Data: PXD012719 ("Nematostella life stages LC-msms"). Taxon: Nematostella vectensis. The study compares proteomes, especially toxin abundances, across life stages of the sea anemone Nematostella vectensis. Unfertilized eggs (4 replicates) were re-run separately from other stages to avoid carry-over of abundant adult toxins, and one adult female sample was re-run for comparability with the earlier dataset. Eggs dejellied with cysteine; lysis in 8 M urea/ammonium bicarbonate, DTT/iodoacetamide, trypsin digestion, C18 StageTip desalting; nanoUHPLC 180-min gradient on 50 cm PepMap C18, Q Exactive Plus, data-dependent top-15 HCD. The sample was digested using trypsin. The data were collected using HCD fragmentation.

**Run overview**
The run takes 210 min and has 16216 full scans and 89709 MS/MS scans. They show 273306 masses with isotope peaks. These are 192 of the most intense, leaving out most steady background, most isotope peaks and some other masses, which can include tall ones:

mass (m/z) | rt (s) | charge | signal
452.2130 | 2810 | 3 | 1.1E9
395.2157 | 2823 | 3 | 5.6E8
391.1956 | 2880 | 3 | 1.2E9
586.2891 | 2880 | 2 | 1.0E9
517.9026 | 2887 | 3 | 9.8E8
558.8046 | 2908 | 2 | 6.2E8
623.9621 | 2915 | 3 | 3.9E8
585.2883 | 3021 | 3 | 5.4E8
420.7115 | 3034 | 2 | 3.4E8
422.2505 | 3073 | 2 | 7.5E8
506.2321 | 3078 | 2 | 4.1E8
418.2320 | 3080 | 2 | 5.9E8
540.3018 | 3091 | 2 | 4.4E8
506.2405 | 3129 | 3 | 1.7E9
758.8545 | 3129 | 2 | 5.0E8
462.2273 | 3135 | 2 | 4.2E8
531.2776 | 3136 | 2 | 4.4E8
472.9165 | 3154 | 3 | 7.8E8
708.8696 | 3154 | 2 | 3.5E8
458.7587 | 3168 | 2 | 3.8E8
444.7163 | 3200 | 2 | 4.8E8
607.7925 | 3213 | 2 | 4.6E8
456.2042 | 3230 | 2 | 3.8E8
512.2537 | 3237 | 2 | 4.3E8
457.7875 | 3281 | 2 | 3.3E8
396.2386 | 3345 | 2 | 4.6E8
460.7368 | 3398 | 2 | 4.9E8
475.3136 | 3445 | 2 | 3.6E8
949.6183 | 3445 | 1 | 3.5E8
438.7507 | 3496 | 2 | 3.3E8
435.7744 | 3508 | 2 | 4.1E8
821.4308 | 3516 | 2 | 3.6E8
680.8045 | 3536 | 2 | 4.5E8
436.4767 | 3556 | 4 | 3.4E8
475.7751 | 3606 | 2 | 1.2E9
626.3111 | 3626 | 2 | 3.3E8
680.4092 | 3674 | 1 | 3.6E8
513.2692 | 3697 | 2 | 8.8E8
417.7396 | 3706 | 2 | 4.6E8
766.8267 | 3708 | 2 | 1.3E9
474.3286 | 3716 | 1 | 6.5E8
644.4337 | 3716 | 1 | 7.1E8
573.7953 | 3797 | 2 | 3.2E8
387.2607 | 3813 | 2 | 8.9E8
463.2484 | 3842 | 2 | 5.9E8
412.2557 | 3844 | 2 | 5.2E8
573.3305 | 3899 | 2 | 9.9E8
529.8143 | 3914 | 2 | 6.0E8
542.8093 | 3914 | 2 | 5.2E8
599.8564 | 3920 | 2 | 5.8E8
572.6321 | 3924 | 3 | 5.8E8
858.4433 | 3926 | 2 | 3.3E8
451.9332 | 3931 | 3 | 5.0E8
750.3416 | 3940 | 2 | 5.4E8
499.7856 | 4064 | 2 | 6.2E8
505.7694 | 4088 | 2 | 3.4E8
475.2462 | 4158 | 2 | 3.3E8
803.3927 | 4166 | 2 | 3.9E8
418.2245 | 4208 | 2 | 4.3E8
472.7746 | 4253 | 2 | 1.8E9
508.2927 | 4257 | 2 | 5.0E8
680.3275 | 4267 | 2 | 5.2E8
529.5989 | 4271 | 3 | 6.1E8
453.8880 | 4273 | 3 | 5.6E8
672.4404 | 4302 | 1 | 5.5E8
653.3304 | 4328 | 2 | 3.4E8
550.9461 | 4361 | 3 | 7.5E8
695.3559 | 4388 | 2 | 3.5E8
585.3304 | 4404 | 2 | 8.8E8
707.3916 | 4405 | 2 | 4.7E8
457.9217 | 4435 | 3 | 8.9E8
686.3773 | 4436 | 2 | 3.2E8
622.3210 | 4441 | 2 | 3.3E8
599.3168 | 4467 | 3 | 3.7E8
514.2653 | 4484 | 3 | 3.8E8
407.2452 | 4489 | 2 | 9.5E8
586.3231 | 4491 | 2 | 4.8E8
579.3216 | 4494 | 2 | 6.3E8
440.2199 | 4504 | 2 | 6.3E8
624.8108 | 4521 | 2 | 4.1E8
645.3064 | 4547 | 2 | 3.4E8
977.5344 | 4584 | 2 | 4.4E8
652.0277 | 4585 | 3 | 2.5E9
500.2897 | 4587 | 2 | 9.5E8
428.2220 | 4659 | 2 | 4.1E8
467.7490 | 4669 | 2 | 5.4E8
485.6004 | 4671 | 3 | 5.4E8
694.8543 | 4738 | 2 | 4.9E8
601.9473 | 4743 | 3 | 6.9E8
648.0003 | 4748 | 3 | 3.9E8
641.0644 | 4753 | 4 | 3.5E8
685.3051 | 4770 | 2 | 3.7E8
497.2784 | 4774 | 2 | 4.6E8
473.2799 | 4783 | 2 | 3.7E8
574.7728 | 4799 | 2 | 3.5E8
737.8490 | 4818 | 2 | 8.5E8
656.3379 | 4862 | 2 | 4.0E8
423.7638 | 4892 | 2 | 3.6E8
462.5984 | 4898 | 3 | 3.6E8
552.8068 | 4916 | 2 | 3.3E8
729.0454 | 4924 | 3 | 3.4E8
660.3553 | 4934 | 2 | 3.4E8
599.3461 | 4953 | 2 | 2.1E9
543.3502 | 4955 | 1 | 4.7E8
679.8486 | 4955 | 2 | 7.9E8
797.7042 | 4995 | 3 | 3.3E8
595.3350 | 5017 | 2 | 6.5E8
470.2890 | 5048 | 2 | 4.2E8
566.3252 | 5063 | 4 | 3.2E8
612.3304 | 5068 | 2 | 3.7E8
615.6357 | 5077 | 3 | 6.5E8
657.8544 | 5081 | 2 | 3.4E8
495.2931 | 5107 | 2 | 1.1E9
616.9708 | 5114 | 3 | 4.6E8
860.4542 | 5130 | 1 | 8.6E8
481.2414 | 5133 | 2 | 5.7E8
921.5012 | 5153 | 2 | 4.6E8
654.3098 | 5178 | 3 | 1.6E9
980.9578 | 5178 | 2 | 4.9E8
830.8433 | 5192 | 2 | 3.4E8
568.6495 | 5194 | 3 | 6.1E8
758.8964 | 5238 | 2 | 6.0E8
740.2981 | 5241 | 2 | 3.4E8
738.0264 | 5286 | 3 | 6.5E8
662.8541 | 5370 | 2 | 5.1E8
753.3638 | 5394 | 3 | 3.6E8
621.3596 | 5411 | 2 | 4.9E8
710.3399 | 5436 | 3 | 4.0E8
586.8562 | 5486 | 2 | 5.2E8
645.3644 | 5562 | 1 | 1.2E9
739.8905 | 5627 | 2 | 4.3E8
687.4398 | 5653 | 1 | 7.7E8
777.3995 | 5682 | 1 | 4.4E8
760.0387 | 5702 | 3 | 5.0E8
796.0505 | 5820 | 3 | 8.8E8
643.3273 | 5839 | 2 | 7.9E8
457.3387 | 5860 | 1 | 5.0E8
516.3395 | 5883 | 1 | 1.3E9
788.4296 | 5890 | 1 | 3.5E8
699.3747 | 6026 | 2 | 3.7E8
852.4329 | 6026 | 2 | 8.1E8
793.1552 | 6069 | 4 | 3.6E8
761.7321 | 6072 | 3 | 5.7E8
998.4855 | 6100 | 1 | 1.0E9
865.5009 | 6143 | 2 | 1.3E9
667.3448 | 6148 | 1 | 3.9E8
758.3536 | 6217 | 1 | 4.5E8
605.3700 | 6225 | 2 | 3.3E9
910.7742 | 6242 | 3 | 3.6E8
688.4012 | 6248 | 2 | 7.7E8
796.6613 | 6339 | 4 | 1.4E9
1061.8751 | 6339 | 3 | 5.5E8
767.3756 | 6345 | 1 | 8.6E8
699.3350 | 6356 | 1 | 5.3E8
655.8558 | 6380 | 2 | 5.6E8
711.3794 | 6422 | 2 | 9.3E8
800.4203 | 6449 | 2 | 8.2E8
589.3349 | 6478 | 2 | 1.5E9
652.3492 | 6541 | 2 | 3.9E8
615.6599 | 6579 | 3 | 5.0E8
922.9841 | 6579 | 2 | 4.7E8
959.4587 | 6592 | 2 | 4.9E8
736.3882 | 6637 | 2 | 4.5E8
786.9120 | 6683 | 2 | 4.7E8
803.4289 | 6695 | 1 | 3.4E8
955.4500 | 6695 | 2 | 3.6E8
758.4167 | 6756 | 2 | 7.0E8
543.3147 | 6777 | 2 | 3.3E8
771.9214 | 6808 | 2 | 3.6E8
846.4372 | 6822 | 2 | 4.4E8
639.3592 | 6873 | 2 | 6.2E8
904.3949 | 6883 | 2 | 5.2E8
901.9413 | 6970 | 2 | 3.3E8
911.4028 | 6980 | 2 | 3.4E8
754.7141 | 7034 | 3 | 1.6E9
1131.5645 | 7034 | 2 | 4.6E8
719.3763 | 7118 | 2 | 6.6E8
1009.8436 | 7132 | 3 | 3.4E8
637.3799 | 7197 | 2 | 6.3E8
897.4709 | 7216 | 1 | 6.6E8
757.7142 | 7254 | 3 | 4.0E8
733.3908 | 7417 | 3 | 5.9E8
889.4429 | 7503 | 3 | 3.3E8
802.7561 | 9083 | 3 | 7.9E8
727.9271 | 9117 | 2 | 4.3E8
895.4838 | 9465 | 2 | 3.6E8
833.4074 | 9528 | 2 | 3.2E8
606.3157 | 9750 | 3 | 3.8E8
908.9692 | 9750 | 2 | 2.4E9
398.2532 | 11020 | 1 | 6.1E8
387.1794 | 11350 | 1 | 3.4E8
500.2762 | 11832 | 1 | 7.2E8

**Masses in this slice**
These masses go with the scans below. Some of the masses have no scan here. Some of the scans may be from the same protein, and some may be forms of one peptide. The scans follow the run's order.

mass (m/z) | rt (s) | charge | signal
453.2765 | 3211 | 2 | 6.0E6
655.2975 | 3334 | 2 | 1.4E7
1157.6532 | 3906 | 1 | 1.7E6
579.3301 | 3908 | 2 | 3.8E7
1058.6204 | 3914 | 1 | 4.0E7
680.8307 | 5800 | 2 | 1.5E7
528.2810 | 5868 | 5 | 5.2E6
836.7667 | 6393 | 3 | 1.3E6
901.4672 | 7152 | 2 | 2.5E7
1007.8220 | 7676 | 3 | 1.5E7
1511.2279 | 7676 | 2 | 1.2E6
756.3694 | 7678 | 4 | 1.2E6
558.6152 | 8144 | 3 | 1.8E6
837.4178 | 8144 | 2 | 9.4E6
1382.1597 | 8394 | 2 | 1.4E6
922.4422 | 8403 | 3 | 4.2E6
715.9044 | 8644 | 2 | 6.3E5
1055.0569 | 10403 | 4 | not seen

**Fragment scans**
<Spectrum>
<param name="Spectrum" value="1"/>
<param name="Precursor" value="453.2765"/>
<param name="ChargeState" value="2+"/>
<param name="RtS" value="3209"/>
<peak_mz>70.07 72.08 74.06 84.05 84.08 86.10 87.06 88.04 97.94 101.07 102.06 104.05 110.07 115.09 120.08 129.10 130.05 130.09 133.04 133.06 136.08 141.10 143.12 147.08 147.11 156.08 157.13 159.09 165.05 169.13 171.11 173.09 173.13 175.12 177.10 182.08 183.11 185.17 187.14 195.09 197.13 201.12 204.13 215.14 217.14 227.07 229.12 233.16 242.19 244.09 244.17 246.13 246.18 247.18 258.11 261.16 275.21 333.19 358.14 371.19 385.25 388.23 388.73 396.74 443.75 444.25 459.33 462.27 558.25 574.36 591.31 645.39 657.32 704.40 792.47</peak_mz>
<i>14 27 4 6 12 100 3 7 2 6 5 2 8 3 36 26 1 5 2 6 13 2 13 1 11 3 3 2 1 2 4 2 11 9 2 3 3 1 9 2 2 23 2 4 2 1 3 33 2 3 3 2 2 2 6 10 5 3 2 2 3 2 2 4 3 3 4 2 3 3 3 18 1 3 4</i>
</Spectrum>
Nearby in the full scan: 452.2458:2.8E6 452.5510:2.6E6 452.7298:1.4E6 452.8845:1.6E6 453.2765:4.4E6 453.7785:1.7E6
Assigned peaks: imm. K-NH3 at 84.08 | imm. L/I at 86.10 | imm. D at 88.04 | imm. F at 120.08 | y1-H2O at 129.10 | y1-NH3 at 130.09 | y1 at 147.11 | a2 at 233.16 | int LK at 242.19 | int ADA at 258.11 | b2 at 261.16 | y2 at 275.21 | int ADAL at 371.19 | y7 2+ at 396.74 | y4 at 459.33 | y5 at 574.36 | y6 at 645.39 | y7 at 792.47
Best match: LFADALKK (0.99)

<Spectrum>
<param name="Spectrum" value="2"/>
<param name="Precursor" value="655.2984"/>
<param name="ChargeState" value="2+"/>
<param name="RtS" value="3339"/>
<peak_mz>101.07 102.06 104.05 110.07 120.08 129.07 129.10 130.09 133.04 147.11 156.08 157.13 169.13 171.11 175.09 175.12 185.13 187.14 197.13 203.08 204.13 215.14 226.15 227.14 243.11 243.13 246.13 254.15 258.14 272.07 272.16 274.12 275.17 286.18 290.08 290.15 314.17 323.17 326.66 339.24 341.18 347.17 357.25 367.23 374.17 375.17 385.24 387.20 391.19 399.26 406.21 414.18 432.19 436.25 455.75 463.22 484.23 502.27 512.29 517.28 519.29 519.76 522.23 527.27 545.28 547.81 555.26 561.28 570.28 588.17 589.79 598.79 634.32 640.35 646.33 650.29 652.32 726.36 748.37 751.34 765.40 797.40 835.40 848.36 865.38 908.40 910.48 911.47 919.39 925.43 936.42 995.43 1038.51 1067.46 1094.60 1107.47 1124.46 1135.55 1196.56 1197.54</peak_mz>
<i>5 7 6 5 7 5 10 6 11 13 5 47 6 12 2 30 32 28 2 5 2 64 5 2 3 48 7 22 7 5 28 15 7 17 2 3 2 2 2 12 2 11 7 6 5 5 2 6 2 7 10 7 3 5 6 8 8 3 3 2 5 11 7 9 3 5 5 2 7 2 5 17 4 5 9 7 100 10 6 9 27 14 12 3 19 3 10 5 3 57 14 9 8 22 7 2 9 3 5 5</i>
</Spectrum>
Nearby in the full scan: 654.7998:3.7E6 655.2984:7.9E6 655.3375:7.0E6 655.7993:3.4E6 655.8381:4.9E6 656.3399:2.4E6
Assigned peaks: imm. Q at 101.07 | imm. E at 102.06 | imm. M at 104.05 | y1 at 175.12 | a2 at 215.14 | b2 at 243.13 | y2 at 290.15 | b3 at 374.17 | y3 at 391.19 | y4 at 522.23 | y5 at 650.29 | y6 at 751.34 | y7-NH3 at 848.36 | y7 at 865.38 | y8 at 936.42 | y9 at 1067.46
Best match: LEMANTQMTDR (0.99)

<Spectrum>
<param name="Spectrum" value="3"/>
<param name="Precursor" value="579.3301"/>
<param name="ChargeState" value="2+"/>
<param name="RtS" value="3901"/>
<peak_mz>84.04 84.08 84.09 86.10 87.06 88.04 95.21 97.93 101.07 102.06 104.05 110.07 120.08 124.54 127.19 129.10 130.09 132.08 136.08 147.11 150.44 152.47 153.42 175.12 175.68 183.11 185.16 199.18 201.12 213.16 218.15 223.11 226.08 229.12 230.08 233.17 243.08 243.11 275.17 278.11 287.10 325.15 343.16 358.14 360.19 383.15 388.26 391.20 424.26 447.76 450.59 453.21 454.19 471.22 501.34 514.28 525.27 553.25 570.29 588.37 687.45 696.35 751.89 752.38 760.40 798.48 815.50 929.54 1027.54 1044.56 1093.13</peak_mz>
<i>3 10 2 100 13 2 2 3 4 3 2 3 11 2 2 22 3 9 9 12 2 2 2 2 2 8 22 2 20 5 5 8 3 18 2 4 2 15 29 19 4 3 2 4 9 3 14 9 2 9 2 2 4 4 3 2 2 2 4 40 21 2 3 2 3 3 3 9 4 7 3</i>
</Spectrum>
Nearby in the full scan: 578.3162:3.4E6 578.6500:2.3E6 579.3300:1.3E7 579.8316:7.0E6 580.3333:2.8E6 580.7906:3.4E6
Assigned peaks: imm. Q-NH3 at 84.04 | imm. K-NH3 at 84.08 | imm. L/I at 86.10 | imm. N at 87.06 | imm. D at 88.04 | imm. Q at 101.07 | y1-H2O at 129.10 | y1-NH3 at 130.09 | y1 at 147.11 | a2 at 201.12 | y2 at 218.15 | b2 at 229.12 | int DN at 230.08 | int NQ at 243.11 | y3 at 275.17 | b3-H2O at 325.15 | b3 at 343.16 | int DNQ at 358.14 | y4 at 388.26 | b4-H2O at 453.21 | b4-NH3 at 454.19 | b4 at 471.22 | y5 at 501.34 | y10-NH3 2+ at 514.28 | b5 at 570.29 | y6 at 588.37 | y7 at 687.45 | y8-NH3 at 798.48 | y8 at 815.50 | y9 at 929.54 | y10-NH3 at 1027.54
Best match: LDNQVSIIGAK (0.99)

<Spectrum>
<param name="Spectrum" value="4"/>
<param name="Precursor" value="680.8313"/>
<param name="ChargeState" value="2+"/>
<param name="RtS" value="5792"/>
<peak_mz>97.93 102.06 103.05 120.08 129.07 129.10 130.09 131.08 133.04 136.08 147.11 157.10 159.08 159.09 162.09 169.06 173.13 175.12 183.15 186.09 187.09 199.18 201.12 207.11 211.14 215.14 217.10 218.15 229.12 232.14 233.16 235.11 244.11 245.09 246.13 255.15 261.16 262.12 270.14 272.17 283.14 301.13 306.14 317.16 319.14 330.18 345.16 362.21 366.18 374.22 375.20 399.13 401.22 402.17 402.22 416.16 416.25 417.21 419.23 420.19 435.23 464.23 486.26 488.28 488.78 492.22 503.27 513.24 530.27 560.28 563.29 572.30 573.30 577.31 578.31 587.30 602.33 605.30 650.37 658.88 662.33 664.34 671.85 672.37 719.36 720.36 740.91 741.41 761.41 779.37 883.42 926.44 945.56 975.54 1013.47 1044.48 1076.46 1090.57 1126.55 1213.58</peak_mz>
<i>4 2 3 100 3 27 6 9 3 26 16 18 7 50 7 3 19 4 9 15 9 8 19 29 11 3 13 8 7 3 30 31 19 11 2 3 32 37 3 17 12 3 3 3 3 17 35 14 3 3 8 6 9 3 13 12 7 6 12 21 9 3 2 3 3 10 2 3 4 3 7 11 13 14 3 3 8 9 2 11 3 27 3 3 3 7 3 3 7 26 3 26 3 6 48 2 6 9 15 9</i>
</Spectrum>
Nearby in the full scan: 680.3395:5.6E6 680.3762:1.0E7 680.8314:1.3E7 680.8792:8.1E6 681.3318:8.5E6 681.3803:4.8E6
Assigned peaks: imm. F at 120.08 | imm. Y at 136.08 | y1 at 175.12 | a2 at 207.11 | b2-H2O at 217.10 | b2 at 235.11 | y2-NH3 at 255.15 | y2 at 272.17 | b3-H2O at 330.18 | b4-H2O at 417.21 | y3 at 435.23 | y4 at 563.29 | y5 at 664.34 | y6 at 779.37 | y8 at 1013.47 | y9 at 1126.55 | y10 at 1213.58
Best match: FSLSFDTQYPR (0.99)

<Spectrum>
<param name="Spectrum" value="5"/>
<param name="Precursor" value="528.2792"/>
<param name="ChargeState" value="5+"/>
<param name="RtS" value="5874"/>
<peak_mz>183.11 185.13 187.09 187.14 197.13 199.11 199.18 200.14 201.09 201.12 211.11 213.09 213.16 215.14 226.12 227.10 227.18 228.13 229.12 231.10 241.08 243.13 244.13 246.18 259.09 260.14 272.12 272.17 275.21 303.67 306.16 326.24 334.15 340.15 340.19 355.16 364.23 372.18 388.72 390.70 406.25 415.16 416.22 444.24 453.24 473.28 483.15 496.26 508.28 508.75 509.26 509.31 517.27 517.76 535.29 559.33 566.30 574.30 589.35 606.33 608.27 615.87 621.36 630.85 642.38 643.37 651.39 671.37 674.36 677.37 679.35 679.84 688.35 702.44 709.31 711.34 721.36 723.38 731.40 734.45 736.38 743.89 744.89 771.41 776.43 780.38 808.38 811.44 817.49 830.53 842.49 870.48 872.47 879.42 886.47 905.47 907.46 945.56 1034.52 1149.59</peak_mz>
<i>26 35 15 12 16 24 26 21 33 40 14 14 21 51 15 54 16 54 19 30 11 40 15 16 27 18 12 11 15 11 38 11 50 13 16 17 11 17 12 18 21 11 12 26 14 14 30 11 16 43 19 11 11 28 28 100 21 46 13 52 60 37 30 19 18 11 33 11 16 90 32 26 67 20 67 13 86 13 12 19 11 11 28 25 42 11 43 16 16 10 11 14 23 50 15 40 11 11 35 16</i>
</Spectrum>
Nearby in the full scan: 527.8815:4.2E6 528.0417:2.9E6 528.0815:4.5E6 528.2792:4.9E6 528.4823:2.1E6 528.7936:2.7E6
Assigned peaks: a2 at 200.14 | b2-NH3 at 211.11 | b2 at 228.13 | int AAE at 272.12 | y2 at 275.21 | y5 2+ at 303.67 | int PEI at 340.19 | int LEE at 372.18 | y7 2+ at 388.72 | y3 at 406.25 | b11 3+ at 416.22 | y8-H2O 2+ at 444.24 | y8 2+ at 453.24 | y13 3+ at 496.26 | y9 2+ at 517.76 | y4 at 535.29 | b10-H2O 2+ at 566.30 | y10 2+ at 574.30 | y5 at 606.33 | y11 2+ at 630.85 | y6 at 677.37 | b12-H2O 2+ at 679.35 | b12-NH3 2+ at 679.84 | b12 2+ at 688.35 | b13-NH3 2+ at 736.38 | y13 2+ at 743.89 | b13 2+ at 744.89 | y7 at 776.43 | y8 at 905.47 | y9 at 1034.52 | b10 at 1149.59
Best match: LNLNNHKDVTPEILEEVAAEMKK as its M+2 isotope (0.98)

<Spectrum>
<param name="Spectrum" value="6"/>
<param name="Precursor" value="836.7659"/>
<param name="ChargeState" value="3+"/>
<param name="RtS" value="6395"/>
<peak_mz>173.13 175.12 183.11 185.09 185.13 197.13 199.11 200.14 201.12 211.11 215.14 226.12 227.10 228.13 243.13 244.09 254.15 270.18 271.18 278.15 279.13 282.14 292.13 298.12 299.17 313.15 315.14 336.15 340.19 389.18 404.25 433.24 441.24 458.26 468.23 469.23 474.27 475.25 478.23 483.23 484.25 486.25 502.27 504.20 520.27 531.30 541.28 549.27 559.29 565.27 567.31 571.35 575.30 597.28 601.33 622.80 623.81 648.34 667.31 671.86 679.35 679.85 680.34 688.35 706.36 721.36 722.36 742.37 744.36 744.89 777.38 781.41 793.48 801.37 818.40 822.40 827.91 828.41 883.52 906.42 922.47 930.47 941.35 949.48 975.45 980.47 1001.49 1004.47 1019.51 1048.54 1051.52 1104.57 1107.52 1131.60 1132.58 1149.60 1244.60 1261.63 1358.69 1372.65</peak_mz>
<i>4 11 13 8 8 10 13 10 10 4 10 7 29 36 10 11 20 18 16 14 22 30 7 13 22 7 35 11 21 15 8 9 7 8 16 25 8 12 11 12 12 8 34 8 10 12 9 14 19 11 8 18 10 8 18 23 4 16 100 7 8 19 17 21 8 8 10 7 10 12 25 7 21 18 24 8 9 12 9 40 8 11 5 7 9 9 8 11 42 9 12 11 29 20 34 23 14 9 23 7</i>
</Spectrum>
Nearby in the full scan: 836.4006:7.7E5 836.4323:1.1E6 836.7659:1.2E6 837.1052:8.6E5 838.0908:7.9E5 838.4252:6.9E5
Assigned peaks: a2 at 200.14 | b2-NH3 at 211.11 | b2 at 228.13 | y2 at 278.15 | int PEI at 340.19 | y3-H2O at 389.18 | int TPEI at 441.24 | b8 2+ at 475.25 | y4 at 478.23 | y5 at 549.27 | b10 2+ at 575.30 | y11-NH3 2+ at 622.80 | y6 at 648.34 | b12-H2O 2+ at 679.35 | y12 2+ at 679.85 | b12 2+ at 688.35 | b6 at 706.36 | y13-H2O 2+ at 721.36 | b13 2+ at 744.89 | y7 at 777.38 | y15-H2O 2+ at 828.41 | y8 at 906.42 | b16 2+ at 930.47 | b8 at 949.48 | y9-H2O at 1001.49 | y9 at 1019.51 | b9 at 1048.54 | b10-H2O at 1131.60 | y10 at 1132.58 | b10 at 1149.60 | y11-NH3 at 1244.60 | y11 at 1261.63 | y12 at 1358.69
Best match: LNLNNHKDVTPEILEEVAAEMK as its M+1 isotope (0.99)

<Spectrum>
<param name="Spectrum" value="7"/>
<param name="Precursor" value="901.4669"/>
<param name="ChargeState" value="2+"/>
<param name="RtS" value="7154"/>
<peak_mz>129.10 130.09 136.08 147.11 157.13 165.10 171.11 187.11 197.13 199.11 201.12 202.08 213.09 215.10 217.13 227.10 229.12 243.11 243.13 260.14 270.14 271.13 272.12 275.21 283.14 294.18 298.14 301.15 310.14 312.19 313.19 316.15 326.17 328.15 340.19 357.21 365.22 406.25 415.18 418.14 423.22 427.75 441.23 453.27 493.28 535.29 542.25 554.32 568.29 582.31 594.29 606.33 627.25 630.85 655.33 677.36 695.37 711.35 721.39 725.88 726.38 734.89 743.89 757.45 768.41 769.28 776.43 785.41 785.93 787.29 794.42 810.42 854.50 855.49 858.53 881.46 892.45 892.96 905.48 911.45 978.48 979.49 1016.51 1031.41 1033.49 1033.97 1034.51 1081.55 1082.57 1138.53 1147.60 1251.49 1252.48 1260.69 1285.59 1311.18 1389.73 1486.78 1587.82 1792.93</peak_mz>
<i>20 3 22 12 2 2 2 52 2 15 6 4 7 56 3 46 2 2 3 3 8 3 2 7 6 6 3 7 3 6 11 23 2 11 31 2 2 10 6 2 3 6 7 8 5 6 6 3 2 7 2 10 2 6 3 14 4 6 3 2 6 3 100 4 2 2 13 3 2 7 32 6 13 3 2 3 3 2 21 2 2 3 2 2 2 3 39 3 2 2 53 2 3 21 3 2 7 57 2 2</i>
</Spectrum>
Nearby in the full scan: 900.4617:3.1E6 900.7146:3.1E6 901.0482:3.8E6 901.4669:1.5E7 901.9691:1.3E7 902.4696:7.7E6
Assigned peaks: y1-H2O at 129.10 | y1-NH3 at 130.09 | y1 at 147.11 | int VA at 171.11 | a2 at 187.11 | int TP at 199.11 | int VT at 201.12 | b2 at 215.10 | int PE at 227.10 | int EV at 229.12 | int EI at 243.13 | int MK at 260.14 | int AAE at 272.12 | y2 at 275.21 | b3-H2O at 298.14 | int TPE-H2O at 310.14 | b3 at 316.15 | int TPE at 328.15 | int PEI at 340.19 | y3 at 406.25 | int TPEI at 441.23 | int PEIL at 453.27 | y4 at 535.29 | b5 at 542.25 | int PEILE at 582.31 | y5 at 606.33 | y11 2+ at 630.85 | b6 at 655.33 | y6 at 677.36 | y12 2+ at 695.37 | int PEILEE at 711.35 | y13-H2O 2+ at 734.89 | y13 2+ at 743.89 | b7 at 768.41 | y7 at 776.43 | y14-H2O 2+ at 785.41 | y14 2+ at 794.42 | p-NH3 2+ at 892.96 | y8 at 905.48 | y9-H2O at 1016.51 | y9 at 1034.51 | y10 at 1147.60 | y11 at 1260.69 | y12 at 1389.73 | y13 at 1486.78 | y14 at 1587.82
Best match: DVTPEILEEVAAEMKK (0.99)

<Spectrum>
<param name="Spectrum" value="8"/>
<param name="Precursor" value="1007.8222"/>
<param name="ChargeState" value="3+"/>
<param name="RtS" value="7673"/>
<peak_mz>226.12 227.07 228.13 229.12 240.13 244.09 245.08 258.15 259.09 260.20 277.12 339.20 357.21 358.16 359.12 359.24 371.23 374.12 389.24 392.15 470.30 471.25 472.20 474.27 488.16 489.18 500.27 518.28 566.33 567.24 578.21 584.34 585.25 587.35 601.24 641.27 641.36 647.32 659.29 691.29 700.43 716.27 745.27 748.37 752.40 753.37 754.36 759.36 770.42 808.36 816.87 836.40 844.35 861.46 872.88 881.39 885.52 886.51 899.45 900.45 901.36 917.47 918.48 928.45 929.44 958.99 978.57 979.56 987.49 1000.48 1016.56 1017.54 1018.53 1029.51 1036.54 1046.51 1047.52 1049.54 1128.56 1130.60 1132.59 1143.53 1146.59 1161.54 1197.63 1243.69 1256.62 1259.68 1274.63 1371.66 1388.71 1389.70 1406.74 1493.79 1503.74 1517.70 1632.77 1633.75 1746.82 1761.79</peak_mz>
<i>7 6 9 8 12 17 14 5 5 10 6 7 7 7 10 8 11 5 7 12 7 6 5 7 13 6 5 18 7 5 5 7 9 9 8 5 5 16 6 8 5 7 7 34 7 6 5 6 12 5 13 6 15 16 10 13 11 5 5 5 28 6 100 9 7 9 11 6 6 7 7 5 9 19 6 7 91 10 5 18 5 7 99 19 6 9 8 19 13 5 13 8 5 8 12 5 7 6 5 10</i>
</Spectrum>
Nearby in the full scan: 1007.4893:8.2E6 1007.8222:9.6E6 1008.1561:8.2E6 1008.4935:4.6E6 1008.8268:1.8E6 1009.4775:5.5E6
Assigned peaks: int ED-H2O at 227.07 | int NL at 228.13 | int DI at 229.12 | b2-H2O at 240.13 | int NE at 244.09 | int ED at 245.08 | b2 at 258.15 | int EE at 259.09 | y2 at 260.20 | int EF at 277.12 | b3-H2O at 339.20 | b3 at 357.21 | int EDI at 358.16 | int NED at 359.12 | y3-H2O at 371.23 | int EDE at 374.12 | y3 at 389.24 | int FED at 392.15 | b4 at 471.25 | int EDIN at 472.20 | int NEDE at 488.16 | y4-H2O at 500.27 | y4 at 518.28 | b5-H2O at 566.33 | b5 at 584.34 | b6 at 641.36 | y5 at 647.32 | y6 at 748.37 | b7-H2O at 752.40 | b7-NH3 at 753.37 | b13 2+ at 759.36 | b14-NH3 2+ at 808.36 | b14 2+ at 816.87 | y7 at 861.46 | b15-NH3 2+ at 872.88 | b15 2+ at 881.39 | b8-H2O at 899.45 | b8-NH3 at 900.45 | b8 at 917.47 | y8 at 918.48 | y9-H2O at 1029.51 | b9 at 1046.51 | y9 at 1047.52 | y10-H2O at 1128.56 | b10-H2O at 1143.53 | y10 at 1146.59 | b10 at 1161.54 | b11-H2O at 1256.62 | y11 at 1259.68 | b11 at 1274.63 | y12 at 1388.71 | y13 at 1503.74 | b13 at 1517.70 | y14 at 1632.77 | y15 at 1746.82 | b15 at 1761.79
Best match: EKVNLGEFEDINEDEIVEGLTEEELK as its M+1 isotope (0.99)

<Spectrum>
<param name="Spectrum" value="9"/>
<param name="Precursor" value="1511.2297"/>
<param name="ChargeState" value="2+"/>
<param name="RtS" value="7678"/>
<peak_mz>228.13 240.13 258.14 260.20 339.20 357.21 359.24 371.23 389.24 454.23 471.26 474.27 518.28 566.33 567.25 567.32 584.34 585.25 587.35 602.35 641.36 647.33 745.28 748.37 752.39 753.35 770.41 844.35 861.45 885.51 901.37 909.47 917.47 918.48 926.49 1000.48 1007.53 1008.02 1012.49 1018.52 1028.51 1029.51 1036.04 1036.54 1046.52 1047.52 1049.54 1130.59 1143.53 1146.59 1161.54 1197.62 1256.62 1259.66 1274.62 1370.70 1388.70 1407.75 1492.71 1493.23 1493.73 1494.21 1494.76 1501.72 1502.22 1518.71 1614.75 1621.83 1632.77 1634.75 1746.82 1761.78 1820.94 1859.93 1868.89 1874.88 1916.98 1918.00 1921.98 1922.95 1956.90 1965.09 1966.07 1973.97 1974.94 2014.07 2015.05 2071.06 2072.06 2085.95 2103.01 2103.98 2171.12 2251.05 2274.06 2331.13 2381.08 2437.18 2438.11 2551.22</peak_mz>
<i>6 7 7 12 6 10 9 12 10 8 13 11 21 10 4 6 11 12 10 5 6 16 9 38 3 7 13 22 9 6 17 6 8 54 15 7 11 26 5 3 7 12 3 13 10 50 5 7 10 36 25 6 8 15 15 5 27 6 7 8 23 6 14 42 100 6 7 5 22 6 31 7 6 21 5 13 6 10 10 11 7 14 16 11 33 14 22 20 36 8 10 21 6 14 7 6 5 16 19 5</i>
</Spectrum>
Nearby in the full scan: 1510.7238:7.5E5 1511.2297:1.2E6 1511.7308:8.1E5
Assigned peaks: int NL at 228.13 | b2-H2O at 240.13 | b2 at 258.14 | y2 at 260.20 | b3-H2O at 339.20 | b3 at 357.21 | y3-H2O at 371.23 | y3 at 389.24 | b4-NH3 at 454.23 | b4 at 471.26 | y4 at 518.28 | b5-H2O at 566.33 | b5-NH3 at 567.32 | b5 at 584.34 | b6 at 641.36 | y5 at 647.33 | y6 at 748.37 | b7-H2O at 752.39 | b7 at 770.41 | y7 at 861.45 | b8 at 917.47 | y8 at 918.48 | a9 at 1018.52 | b9-H2O at 1028.51 | b9-NH3 at 1029.51 | b9 at 1046.52 | y9 at 1047.52 | b10-H2O at 1143.53 | y10 at 1146.59 | b10 at 1161.54 | b11-H2O at 1256.62 | y11 at 1259.66 | b11 at 1274.62 | y12-H2O at 1370.70 | y12 at 1388.70 | p-H2O 2+ at 1501.72 | p-NH3 2+ at 1502.22 | b14-H2O at 1614.75 | y15 at 1746.82 | b15 at 1761.78 | y16 at 1859.93 | b16 at 1874.88 | b17-NH3 at 1956.90 | y17 at 1974.94 | b18-NH3 at 2085.95 | y18 at 2103.98 | y19 at 2251.05
Best match: EKVNLGEFEDINEDEIVEGLTEEELK as its M+1 isotope (0.99)

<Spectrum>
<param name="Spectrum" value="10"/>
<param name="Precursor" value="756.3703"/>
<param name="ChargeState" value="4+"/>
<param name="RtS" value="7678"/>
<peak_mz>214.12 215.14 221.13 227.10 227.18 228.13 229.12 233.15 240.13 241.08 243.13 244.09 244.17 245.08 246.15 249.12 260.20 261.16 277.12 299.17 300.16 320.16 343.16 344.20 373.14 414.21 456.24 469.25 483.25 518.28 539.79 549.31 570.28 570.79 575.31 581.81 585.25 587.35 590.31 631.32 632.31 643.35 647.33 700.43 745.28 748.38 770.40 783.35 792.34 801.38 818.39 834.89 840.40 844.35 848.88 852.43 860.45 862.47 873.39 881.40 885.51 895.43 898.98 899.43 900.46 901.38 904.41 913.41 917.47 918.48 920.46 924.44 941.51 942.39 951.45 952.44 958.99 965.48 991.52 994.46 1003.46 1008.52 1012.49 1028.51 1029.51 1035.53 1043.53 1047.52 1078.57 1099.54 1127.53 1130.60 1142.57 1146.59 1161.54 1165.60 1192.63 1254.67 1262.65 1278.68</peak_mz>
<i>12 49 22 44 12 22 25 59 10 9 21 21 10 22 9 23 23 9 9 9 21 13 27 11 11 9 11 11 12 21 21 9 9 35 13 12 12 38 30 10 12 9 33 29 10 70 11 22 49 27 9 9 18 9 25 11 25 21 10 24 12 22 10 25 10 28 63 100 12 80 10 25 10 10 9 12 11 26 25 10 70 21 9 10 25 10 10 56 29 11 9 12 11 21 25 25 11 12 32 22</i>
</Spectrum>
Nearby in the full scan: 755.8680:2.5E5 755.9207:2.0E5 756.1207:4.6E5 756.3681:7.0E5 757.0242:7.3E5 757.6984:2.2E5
Assigned peaks: b2-H2O at 240.13 | y2 at 260.20 | int LGE at 300.16 | int DIN at 343.16 | y4 at 518.28 | y5 at 647.33 | y6 at 748.38 | b7 at 770.40 | b15 2+ at 881.40 | b8-NH3 at 900.46 | b8 at 917.47 | y8 at 918.48 | b9-H2O at 1028.51 | b9-NH3 at 1029.51 | y9 at 1047.52 | y10 at 1146.59 | b10 at 1161.54
Best match: EKVNLGEFEDINEDEIVEGLTEEELK as its M+2 isotope (0.90)

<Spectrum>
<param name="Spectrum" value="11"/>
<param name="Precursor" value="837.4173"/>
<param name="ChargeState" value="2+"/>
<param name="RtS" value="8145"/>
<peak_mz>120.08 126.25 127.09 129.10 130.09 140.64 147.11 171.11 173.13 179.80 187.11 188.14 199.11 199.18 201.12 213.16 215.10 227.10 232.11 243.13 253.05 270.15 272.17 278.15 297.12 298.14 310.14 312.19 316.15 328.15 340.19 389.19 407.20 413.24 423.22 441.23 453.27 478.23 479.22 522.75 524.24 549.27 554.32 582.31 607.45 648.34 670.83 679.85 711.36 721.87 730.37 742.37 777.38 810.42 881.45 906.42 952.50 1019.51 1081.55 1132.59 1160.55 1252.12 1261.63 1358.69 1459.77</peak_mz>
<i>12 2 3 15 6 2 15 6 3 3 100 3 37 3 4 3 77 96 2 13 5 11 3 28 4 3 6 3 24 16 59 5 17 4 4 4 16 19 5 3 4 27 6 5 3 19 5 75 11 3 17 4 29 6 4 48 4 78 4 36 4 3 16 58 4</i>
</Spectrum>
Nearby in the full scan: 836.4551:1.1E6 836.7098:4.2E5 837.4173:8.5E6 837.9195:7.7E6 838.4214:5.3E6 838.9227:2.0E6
Against scan 7, this peptide measures about 128.10 Da lighter. The peaks in common include that scan's b2, b3 and y1. Moved by the same mass: scan 7's y3 to 278.15 (y2 here), y4 to 407.20 (y3 here), y5 to 478.23 (y4 here), y6 to 549.27 (y5 here), y7 to 648.34 (y6 here).
Assigned peaks: y1-H2O at 129.10 | y1-NH3 at 130.09 | y1 at 147.11 | int VA at 171.11 | a2 at 187.11 | int TP at 199.11 | int VT at 201.12 | b2 at 215.10 | int PE at 227.10 | int EI at 243.13 | y2 at 278.15 | b3-H2O at 298.14 | int TPE-H2O at 310.14 | b3 at 316.15 | int TPE at 328.15 | int PEI at 340.19 | y3-H2O at 389.19 | y3 at 407.20 | int TPEI at 441.23 | int PEIL at 453.27 | y4 at 478.23 | y5 at 549.27 | int PEILE at 582.31 | y6 at 648.34 | y12-H2O 2+ at 670.83 | y12 2+ at 679.85 | int PEILEE at 711.36 | y13 2+ at 730.37 | y7 at 777.38 | y8 at 906.42 | y9 at 1019.51 | y10 at 1132.59 | y11 at 1261.63 | y12 at 1358.69
Best match: DVTPEILEEVAAEMK (0.99)

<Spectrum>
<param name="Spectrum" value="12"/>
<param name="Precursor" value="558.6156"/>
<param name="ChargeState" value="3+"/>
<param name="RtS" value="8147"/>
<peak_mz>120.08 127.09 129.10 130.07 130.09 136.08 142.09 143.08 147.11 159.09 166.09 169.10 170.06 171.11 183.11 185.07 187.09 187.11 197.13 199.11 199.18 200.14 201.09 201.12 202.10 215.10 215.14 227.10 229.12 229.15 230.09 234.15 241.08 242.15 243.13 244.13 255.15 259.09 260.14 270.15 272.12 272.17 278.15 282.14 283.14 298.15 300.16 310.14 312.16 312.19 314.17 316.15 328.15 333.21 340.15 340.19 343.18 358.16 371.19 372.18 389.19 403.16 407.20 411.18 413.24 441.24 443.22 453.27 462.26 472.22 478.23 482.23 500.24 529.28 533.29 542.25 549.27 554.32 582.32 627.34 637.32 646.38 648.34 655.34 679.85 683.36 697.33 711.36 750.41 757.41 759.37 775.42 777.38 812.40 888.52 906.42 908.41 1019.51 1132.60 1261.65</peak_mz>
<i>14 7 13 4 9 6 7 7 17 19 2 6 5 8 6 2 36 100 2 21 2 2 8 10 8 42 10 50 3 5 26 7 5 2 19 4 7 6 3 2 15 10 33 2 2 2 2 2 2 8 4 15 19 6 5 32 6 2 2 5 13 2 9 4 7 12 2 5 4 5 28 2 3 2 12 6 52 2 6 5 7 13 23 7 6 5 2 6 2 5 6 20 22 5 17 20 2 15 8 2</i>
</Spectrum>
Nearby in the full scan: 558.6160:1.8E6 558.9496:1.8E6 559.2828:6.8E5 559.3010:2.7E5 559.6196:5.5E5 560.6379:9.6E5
The same neutral mass as scan 11, at another charge and at about the same time. Shared peaks include scan 11's y5, y6, y7, y8, y9, y10, y11 and y12 2+.
Assigned peaks: y1-H2O at 129.10 | y1-NH3 at 130.09 | int AA at 143.08 | y1 at 147.11 | int VA at 171.11 | int VT-H2O at 183.11 | a2 at 187.11 | int TP at 199.11 | int AE at 201.09 | int VT at 201.12 | b2 at 215.10 | int EI-CO at 215.14 | int PE at 227.10 | int EV at 229.12 | int EE-H2O at 241.08 | int VAA at 242.15 | int EI at 243.13 | int EE at 259.09 | y2-H2O at 260.14 | int AAE at 272.12 | y2 at 278.15 | int EVA-H2O at 282.14 | int EVA at 300.16 | int TPE-H2O at 310.14 | b3 at 316.15 | int TPE at 328.15 | int EEV-H2O at 340.15 | int PEI at 340.19 | int EEV at 358.16 | int EVAA at 371.19 | int LEE at 372.18 | y3-H2O at 389.19 | int AAEM at 403.16 | y3 at 407.20 | int TPEI at 441.24 | int PEIL at 453.27 | y4 at 478.23 | b5 at 542.25 | y5 at 549.27 | int PEILE at 582.32 | a6 at 627.34 | b6-H2O at 637.32 | y6 at 648.34 | b6 at 655.34 | y12 2+ at 679.85 | int PEILEE at 711.36 | b7-H2O at 750.41 | y7-H2O at 759.37 | y7 at 777.38 | y8 at 906.42 | y9 at 1019.51 | y10 at 1132.60 | y11 at 1261.65
Best match: DVTPEILEEVAAEMK (0.99)

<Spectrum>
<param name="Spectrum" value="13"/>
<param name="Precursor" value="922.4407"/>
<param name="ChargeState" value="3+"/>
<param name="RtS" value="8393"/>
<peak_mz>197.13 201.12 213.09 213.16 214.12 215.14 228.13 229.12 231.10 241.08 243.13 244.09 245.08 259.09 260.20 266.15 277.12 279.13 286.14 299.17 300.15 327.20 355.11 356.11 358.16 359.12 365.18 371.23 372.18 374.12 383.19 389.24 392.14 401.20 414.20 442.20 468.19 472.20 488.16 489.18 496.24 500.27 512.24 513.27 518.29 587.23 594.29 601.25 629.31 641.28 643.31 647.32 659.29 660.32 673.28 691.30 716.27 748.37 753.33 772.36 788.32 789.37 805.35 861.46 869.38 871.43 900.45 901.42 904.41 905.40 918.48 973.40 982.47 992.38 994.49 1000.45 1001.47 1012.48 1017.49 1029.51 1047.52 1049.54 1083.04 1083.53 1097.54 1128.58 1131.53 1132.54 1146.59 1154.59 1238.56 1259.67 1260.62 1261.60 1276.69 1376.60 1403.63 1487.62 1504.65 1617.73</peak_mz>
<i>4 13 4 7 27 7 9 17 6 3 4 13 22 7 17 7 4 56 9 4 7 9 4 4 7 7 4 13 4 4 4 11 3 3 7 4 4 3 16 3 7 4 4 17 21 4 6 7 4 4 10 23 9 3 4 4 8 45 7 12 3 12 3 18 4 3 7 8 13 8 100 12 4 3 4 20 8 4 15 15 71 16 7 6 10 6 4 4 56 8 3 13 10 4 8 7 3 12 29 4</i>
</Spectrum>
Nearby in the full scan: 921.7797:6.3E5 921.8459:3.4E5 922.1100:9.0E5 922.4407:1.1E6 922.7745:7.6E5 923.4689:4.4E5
Assigned peaks: int LT-H2O at 197.13 | int DI-CO at 201.12 | int TE-H2O at 213.09 | int IV at 213.16 | b2 at 214.12 | int LT at 215.14 | int NL at 228.13 | int DI at 229.12 | int TE at 231.10 | int EE-H2O at 241.08 | int EI at 243.13 | int NE at 244.09 | int ED at 245.08 | int EE at 259.09 | y2 at 260.20 | int EF at 277.12 | int VEG at 286.14 | int LGE at 300.15 | b3 at 327.20 | int EDE-H2O at 356.11 | int EDI at 358.16 | int NED at 359.12 | y3-H2O at 371.23 | int EEL at 372.18 | int EDE at 374.12 | y3 at 389.24 | int FED at 392.14 | int EGLT at 401.20 | int NLGE at 414.20 | int EDIN at 472.20 | int NEDE at 488.16 | int TEEE at 489.18 | b5-NH3 at 496.24 | y4-H2O at 500.27 | b5 at 513.27 | y4 at 518.29 | y5-H2O at 629.31 | b6-NH3 at 643.31 | y5 at 647.32 | y6 at 748.37 | b7 at 789.37 | y7 at 861.46 | b8 at 904.41 | y8 at 918.48 | b9 at 1017.49 | y9-H2O at 1029.51 | y9 at 1047.52 | y10-H2O at 1128.58 | b10 at 1131.53 | b10 M+1 at 1132.54 | y10 at 1146.59 | y11 at 1259.67 | b13-NH3 at 1487.62 | b13 at 1504.65 | b14 at 1617.73
Best match: VNLGEFEDINEDEIVEGLTEEELK as its M+2 isotope (0.98)

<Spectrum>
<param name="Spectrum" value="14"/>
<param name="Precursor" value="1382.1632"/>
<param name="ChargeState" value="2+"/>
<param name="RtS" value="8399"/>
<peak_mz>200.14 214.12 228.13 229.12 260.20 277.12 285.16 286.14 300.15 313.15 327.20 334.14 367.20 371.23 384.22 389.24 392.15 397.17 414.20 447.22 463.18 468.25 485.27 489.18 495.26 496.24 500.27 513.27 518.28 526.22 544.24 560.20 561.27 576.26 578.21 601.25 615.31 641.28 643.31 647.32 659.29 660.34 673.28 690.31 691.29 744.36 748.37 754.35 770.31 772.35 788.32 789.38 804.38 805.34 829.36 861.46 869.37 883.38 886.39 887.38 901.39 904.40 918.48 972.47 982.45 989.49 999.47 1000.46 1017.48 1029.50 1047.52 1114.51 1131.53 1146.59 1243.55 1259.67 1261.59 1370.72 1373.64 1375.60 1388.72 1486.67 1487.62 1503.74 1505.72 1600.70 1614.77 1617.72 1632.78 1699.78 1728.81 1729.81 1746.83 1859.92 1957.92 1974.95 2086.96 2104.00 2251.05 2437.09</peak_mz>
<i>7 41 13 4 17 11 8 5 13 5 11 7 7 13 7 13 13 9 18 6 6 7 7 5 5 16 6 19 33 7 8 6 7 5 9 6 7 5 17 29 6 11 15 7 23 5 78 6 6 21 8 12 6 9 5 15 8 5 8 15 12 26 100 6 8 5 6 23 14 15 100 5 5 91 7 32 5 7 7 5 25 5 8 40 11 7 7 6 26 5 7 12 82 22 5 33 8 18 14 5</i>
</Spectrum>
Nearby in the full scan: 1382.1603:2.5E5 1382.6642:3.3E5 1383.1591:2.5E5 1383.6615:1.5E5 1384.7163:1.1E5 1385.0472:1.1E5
Assigned peaks: int NL-CO at 200.14 | b2 at 214.12 | int NL at 228.13 | int DI at 229.12 | y2 at 260.20 | int EF at 277.12 | int NLG at 285.16 | int VEG at 286.14 | int LGE at 300.15 | b3 at 327.20 | int GEF at 334.14 | b4-NH3 at 367.20 | y3-H2O at 371.23 | b4 at 384.22 | y3 at 389.24 | int FED at 392.15 | int NLGE at 414.20 | int LGEF at 447.22 | int GEFE at 463.18 | a5 at 485.27 | int TEEE at 489.18 | b5-H2O at 495.26 | b5-NH3 at 496.24 | y4-H2O at 500.27 | b5 at 513.27 | y4 at 518.28 | b6-NH3 at 643.31 | y5 at 647.32 | b6 at 660.34 | y6 at 748.37 | b7-NH3 at 772.35 | b7 at 789.38 | y7 at 861.46 | b8-H2O at 886.39 | b8-NH3 at 887.38 | b8 at 904.40 | y8 at 918.48 | a9 at 989.49 | b9-H2O at 999.47 | b9-NH3 at 1000.46 | b9 at 1017.48 | y9-H2O at 1029.50 | y9 at 1047.52 | b10-NH3 at 1114.51 | b10 at 1131.53 | y10 at 1146.59 | b11-NH3 at 1243.55 | y11 at 1259.67 | y12-H2O at 1370.72 | p-NH3 2+ at 1373.64 | b12 at 1375.60 | y12 at 1388.72 | b13-NH3 at 1487.62 | y13 at 1503.74 | b14-NH3 at 1600.70 | y14-H2O at 1614.77 | b14 at 1617.72 | y14 at 1632.78 | b15-NH3 at 1699.78 | y15-H2O at 1728.81 | y15-NH3 at 1729.81 | y15 at 1746.83 | y16 at 1859.92 | y17-NH3 at 1957.92 | y17 at 1974.95 | y18-NH3 at 2086.96 | y18 at 2104.00 | y19 at 2251.05 | y21 at 2437.09
Best match: VNLGEFEDINEDEIVEGLTEEELK (0.98)

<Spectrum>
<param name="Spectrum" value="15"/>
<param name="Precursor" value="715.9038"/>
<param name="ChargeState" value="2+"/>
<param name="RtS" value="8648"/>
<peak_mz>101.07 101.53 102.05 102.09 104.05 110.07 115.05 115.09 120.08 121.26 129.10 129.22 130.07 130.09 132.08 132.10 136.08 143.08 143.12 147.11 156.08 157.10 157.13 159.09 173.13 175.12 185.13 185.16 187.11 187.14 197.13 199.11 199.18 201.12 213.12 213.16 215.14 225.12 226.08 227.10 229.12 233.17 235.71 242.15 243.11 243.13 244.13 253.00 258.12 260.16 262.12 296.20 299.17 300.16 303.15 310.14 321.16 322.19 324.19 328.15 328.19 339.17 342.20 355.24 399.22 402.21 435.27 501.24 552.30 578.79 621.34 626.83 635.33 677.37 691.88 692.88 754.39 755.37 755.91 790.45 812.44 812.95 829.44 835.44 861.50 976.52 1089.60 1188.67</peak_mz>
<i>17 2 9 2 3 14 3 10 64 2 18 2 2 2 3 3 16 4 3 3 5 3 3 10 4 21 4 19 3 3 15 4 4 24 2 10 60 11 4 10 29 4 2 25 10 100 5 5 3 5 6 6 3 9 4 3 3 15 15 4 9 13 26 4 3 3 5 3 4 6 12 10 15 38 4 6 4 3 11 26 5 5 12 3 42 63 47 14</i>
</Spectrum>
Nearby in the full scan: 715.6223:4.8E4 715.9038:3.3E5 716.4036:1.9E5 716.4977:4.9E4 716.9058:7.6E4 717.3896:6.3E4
Assigned peaks: imm. Q at 101.07 | a1 at 102.05 | imm. F at 120.08 | int AI-CO at 157.13 | y1 at 175.12 | int AI at 185.13 | int LV-CO at 185.16 | int LD-CO at 201.12 | int LV at 213.16 | a2 at 215.14 | b2-H2O at 225.12 | int LD at 229.12 | int QL at 242.15 | int NQ at 243.11 | b2 at 243.13 | int AIN at 299.17 | int LDA at 300.16 | y2 at 322.19 | b3-H2O at 324.19 | int VLD at 328.19 | b3 at 342.20 | int VLDA at 399.22 | y3 at 435.27 | b5-H2O at 552.30 | y5 at 677.37 | y6 at 790.45 | y7 at 861.50 | y8 at 976.52 | y9 at 1089.60 | y10 at 1188.67
Best match: ELVLDAINQLFR (0.99)

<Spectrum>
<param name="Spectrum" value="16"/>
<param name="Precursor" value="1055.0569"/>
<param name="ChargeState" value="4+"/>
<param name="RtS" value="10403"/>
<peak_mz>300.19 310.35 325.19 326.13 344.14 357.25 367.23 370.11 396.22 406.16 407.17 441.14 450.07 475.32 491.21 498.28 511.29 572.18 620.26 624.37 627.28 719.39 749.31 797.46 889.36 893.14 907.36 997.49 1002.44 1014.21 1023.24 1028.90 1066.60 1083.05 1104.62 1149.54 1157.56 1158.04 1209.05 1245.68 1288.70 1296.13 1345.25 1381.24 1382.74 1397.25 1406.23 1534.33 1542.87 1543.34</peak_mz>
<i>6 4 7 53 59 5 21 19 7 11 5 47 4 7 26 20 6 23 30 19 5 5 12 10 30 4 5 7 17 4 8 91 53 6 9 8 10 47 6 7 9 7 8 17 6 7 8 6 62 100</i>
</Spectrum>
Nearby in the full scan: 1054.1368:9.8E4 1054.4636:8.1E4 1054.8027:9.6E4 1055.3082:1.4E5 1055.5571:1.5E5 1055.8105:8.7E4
Assigned peaks: int LSV at 300.19 | int IPN at 325.19 | b3-H2O at 326.13 | b3 at 344.14 | y3-NH3 at 357.25 | int PNLA at 396.22 | int EFE at 406.16 | y4 at 475.32 | b4 at 491.21 | b5 at 620.26 | y6 at 719.39 | b6 at 749.31 | b8-H2O at 889.36 | b8 at 907.36 | y8 at 997.49 | b9-H2O at 1002.44 | y27 3+ at 1028.90 | y28 3+ at 1066.60 | y22 2+ at 1288.70 | y23 2+ at 1345.25 | y27-NH3 2+ at 1534.33 | y27 2+ at 1542.87
Best match: (ac)-ATEFEEGTLIPNLALSVIIRPVLDELSKEYDEDTVKK (0.90)

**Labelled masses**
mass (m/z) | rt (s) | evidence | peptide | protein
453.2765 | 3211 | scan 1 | LFADALKK | Tropomodulin (A7S397)
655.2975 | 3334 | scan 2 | LEMANTQMTDR | Tropomodulin (A7S397)
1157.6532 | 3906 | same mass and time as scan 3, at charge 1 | LDNQVSIIGAK | Tropomodulin (A7S397)
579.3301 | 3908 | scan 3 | LDNQVSIIGAK | Tropomodulin (A7S397)
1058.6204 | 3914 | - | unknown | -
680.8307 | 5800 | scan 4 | FSLSFDTQYPR | Tropomodulin (A7S397)
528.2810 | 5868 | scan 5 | LNLNNHKDVTPEILEEVAAEMKK as its M+2 isotope | Tropomodulin (A7S397)
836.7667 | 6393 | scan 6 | LNLNNHKDVTPEILEEVAAEMK as its M+1 isotope | Tropomodulin (A7S397)
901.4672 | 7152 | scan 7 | DVTPEILEEVAAEMKK | Tropomodulin (A7S397)
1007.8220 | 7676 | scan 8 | EKVNLGEFEDINEDEIVEGLTEEELK as its M+1 isotope | Tropomodulin (A7S397)
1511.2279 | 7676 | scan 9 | EKVNLGEFEDINEDEIVEGLTEEELK as its M+1 isotope | Tropomodulin (A7S397)
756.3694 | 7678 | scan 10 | EKVNLGEFEDINEDEIVEGLTEEELK as its M+2 isotope | Tropomodulin (A7S397)
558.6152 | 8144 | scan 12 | DVTPEILEEVAAEMK | Tropomodulin (A7S397)
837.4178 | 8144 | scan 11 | DVTPEILEEVAAEMK | Tropomodulin (A7S397)
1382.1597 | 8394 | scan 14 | VNLGEFEDINEDEIVEGLTEEELK | Tropomodulin (A7S397)
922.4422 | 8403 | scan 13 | VNLGEFEDINEDEIVEGLTEEELK as its M+2 isotope | Tropomodulin (A7S397)
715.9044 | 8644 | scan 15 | ELVLDAINQLFR | SEC7 domain-containing protein (A7SXN1)
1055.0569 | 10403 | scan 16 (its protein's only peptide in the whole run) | (ac)-ATEFEEGTLIPNLALSVIIRPVLDELSKEYDEDTVKK | Programmed cell death protein 10 dimerisation domain-containing protein (A7SN69) (rests on one peptide)

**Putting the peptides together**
- Scans 1, 2, 3, 4, 5, 6, 7, 8, 9, 10, 11, 12, 13 and 14: 10 peptides of Tropomodulin (NEMVEDRAFT_v1g102755, A7S397). These scans cover residues 8-33, 196-218, 225-235, 239-246, 283-293 and 311-321 of its 342 residues.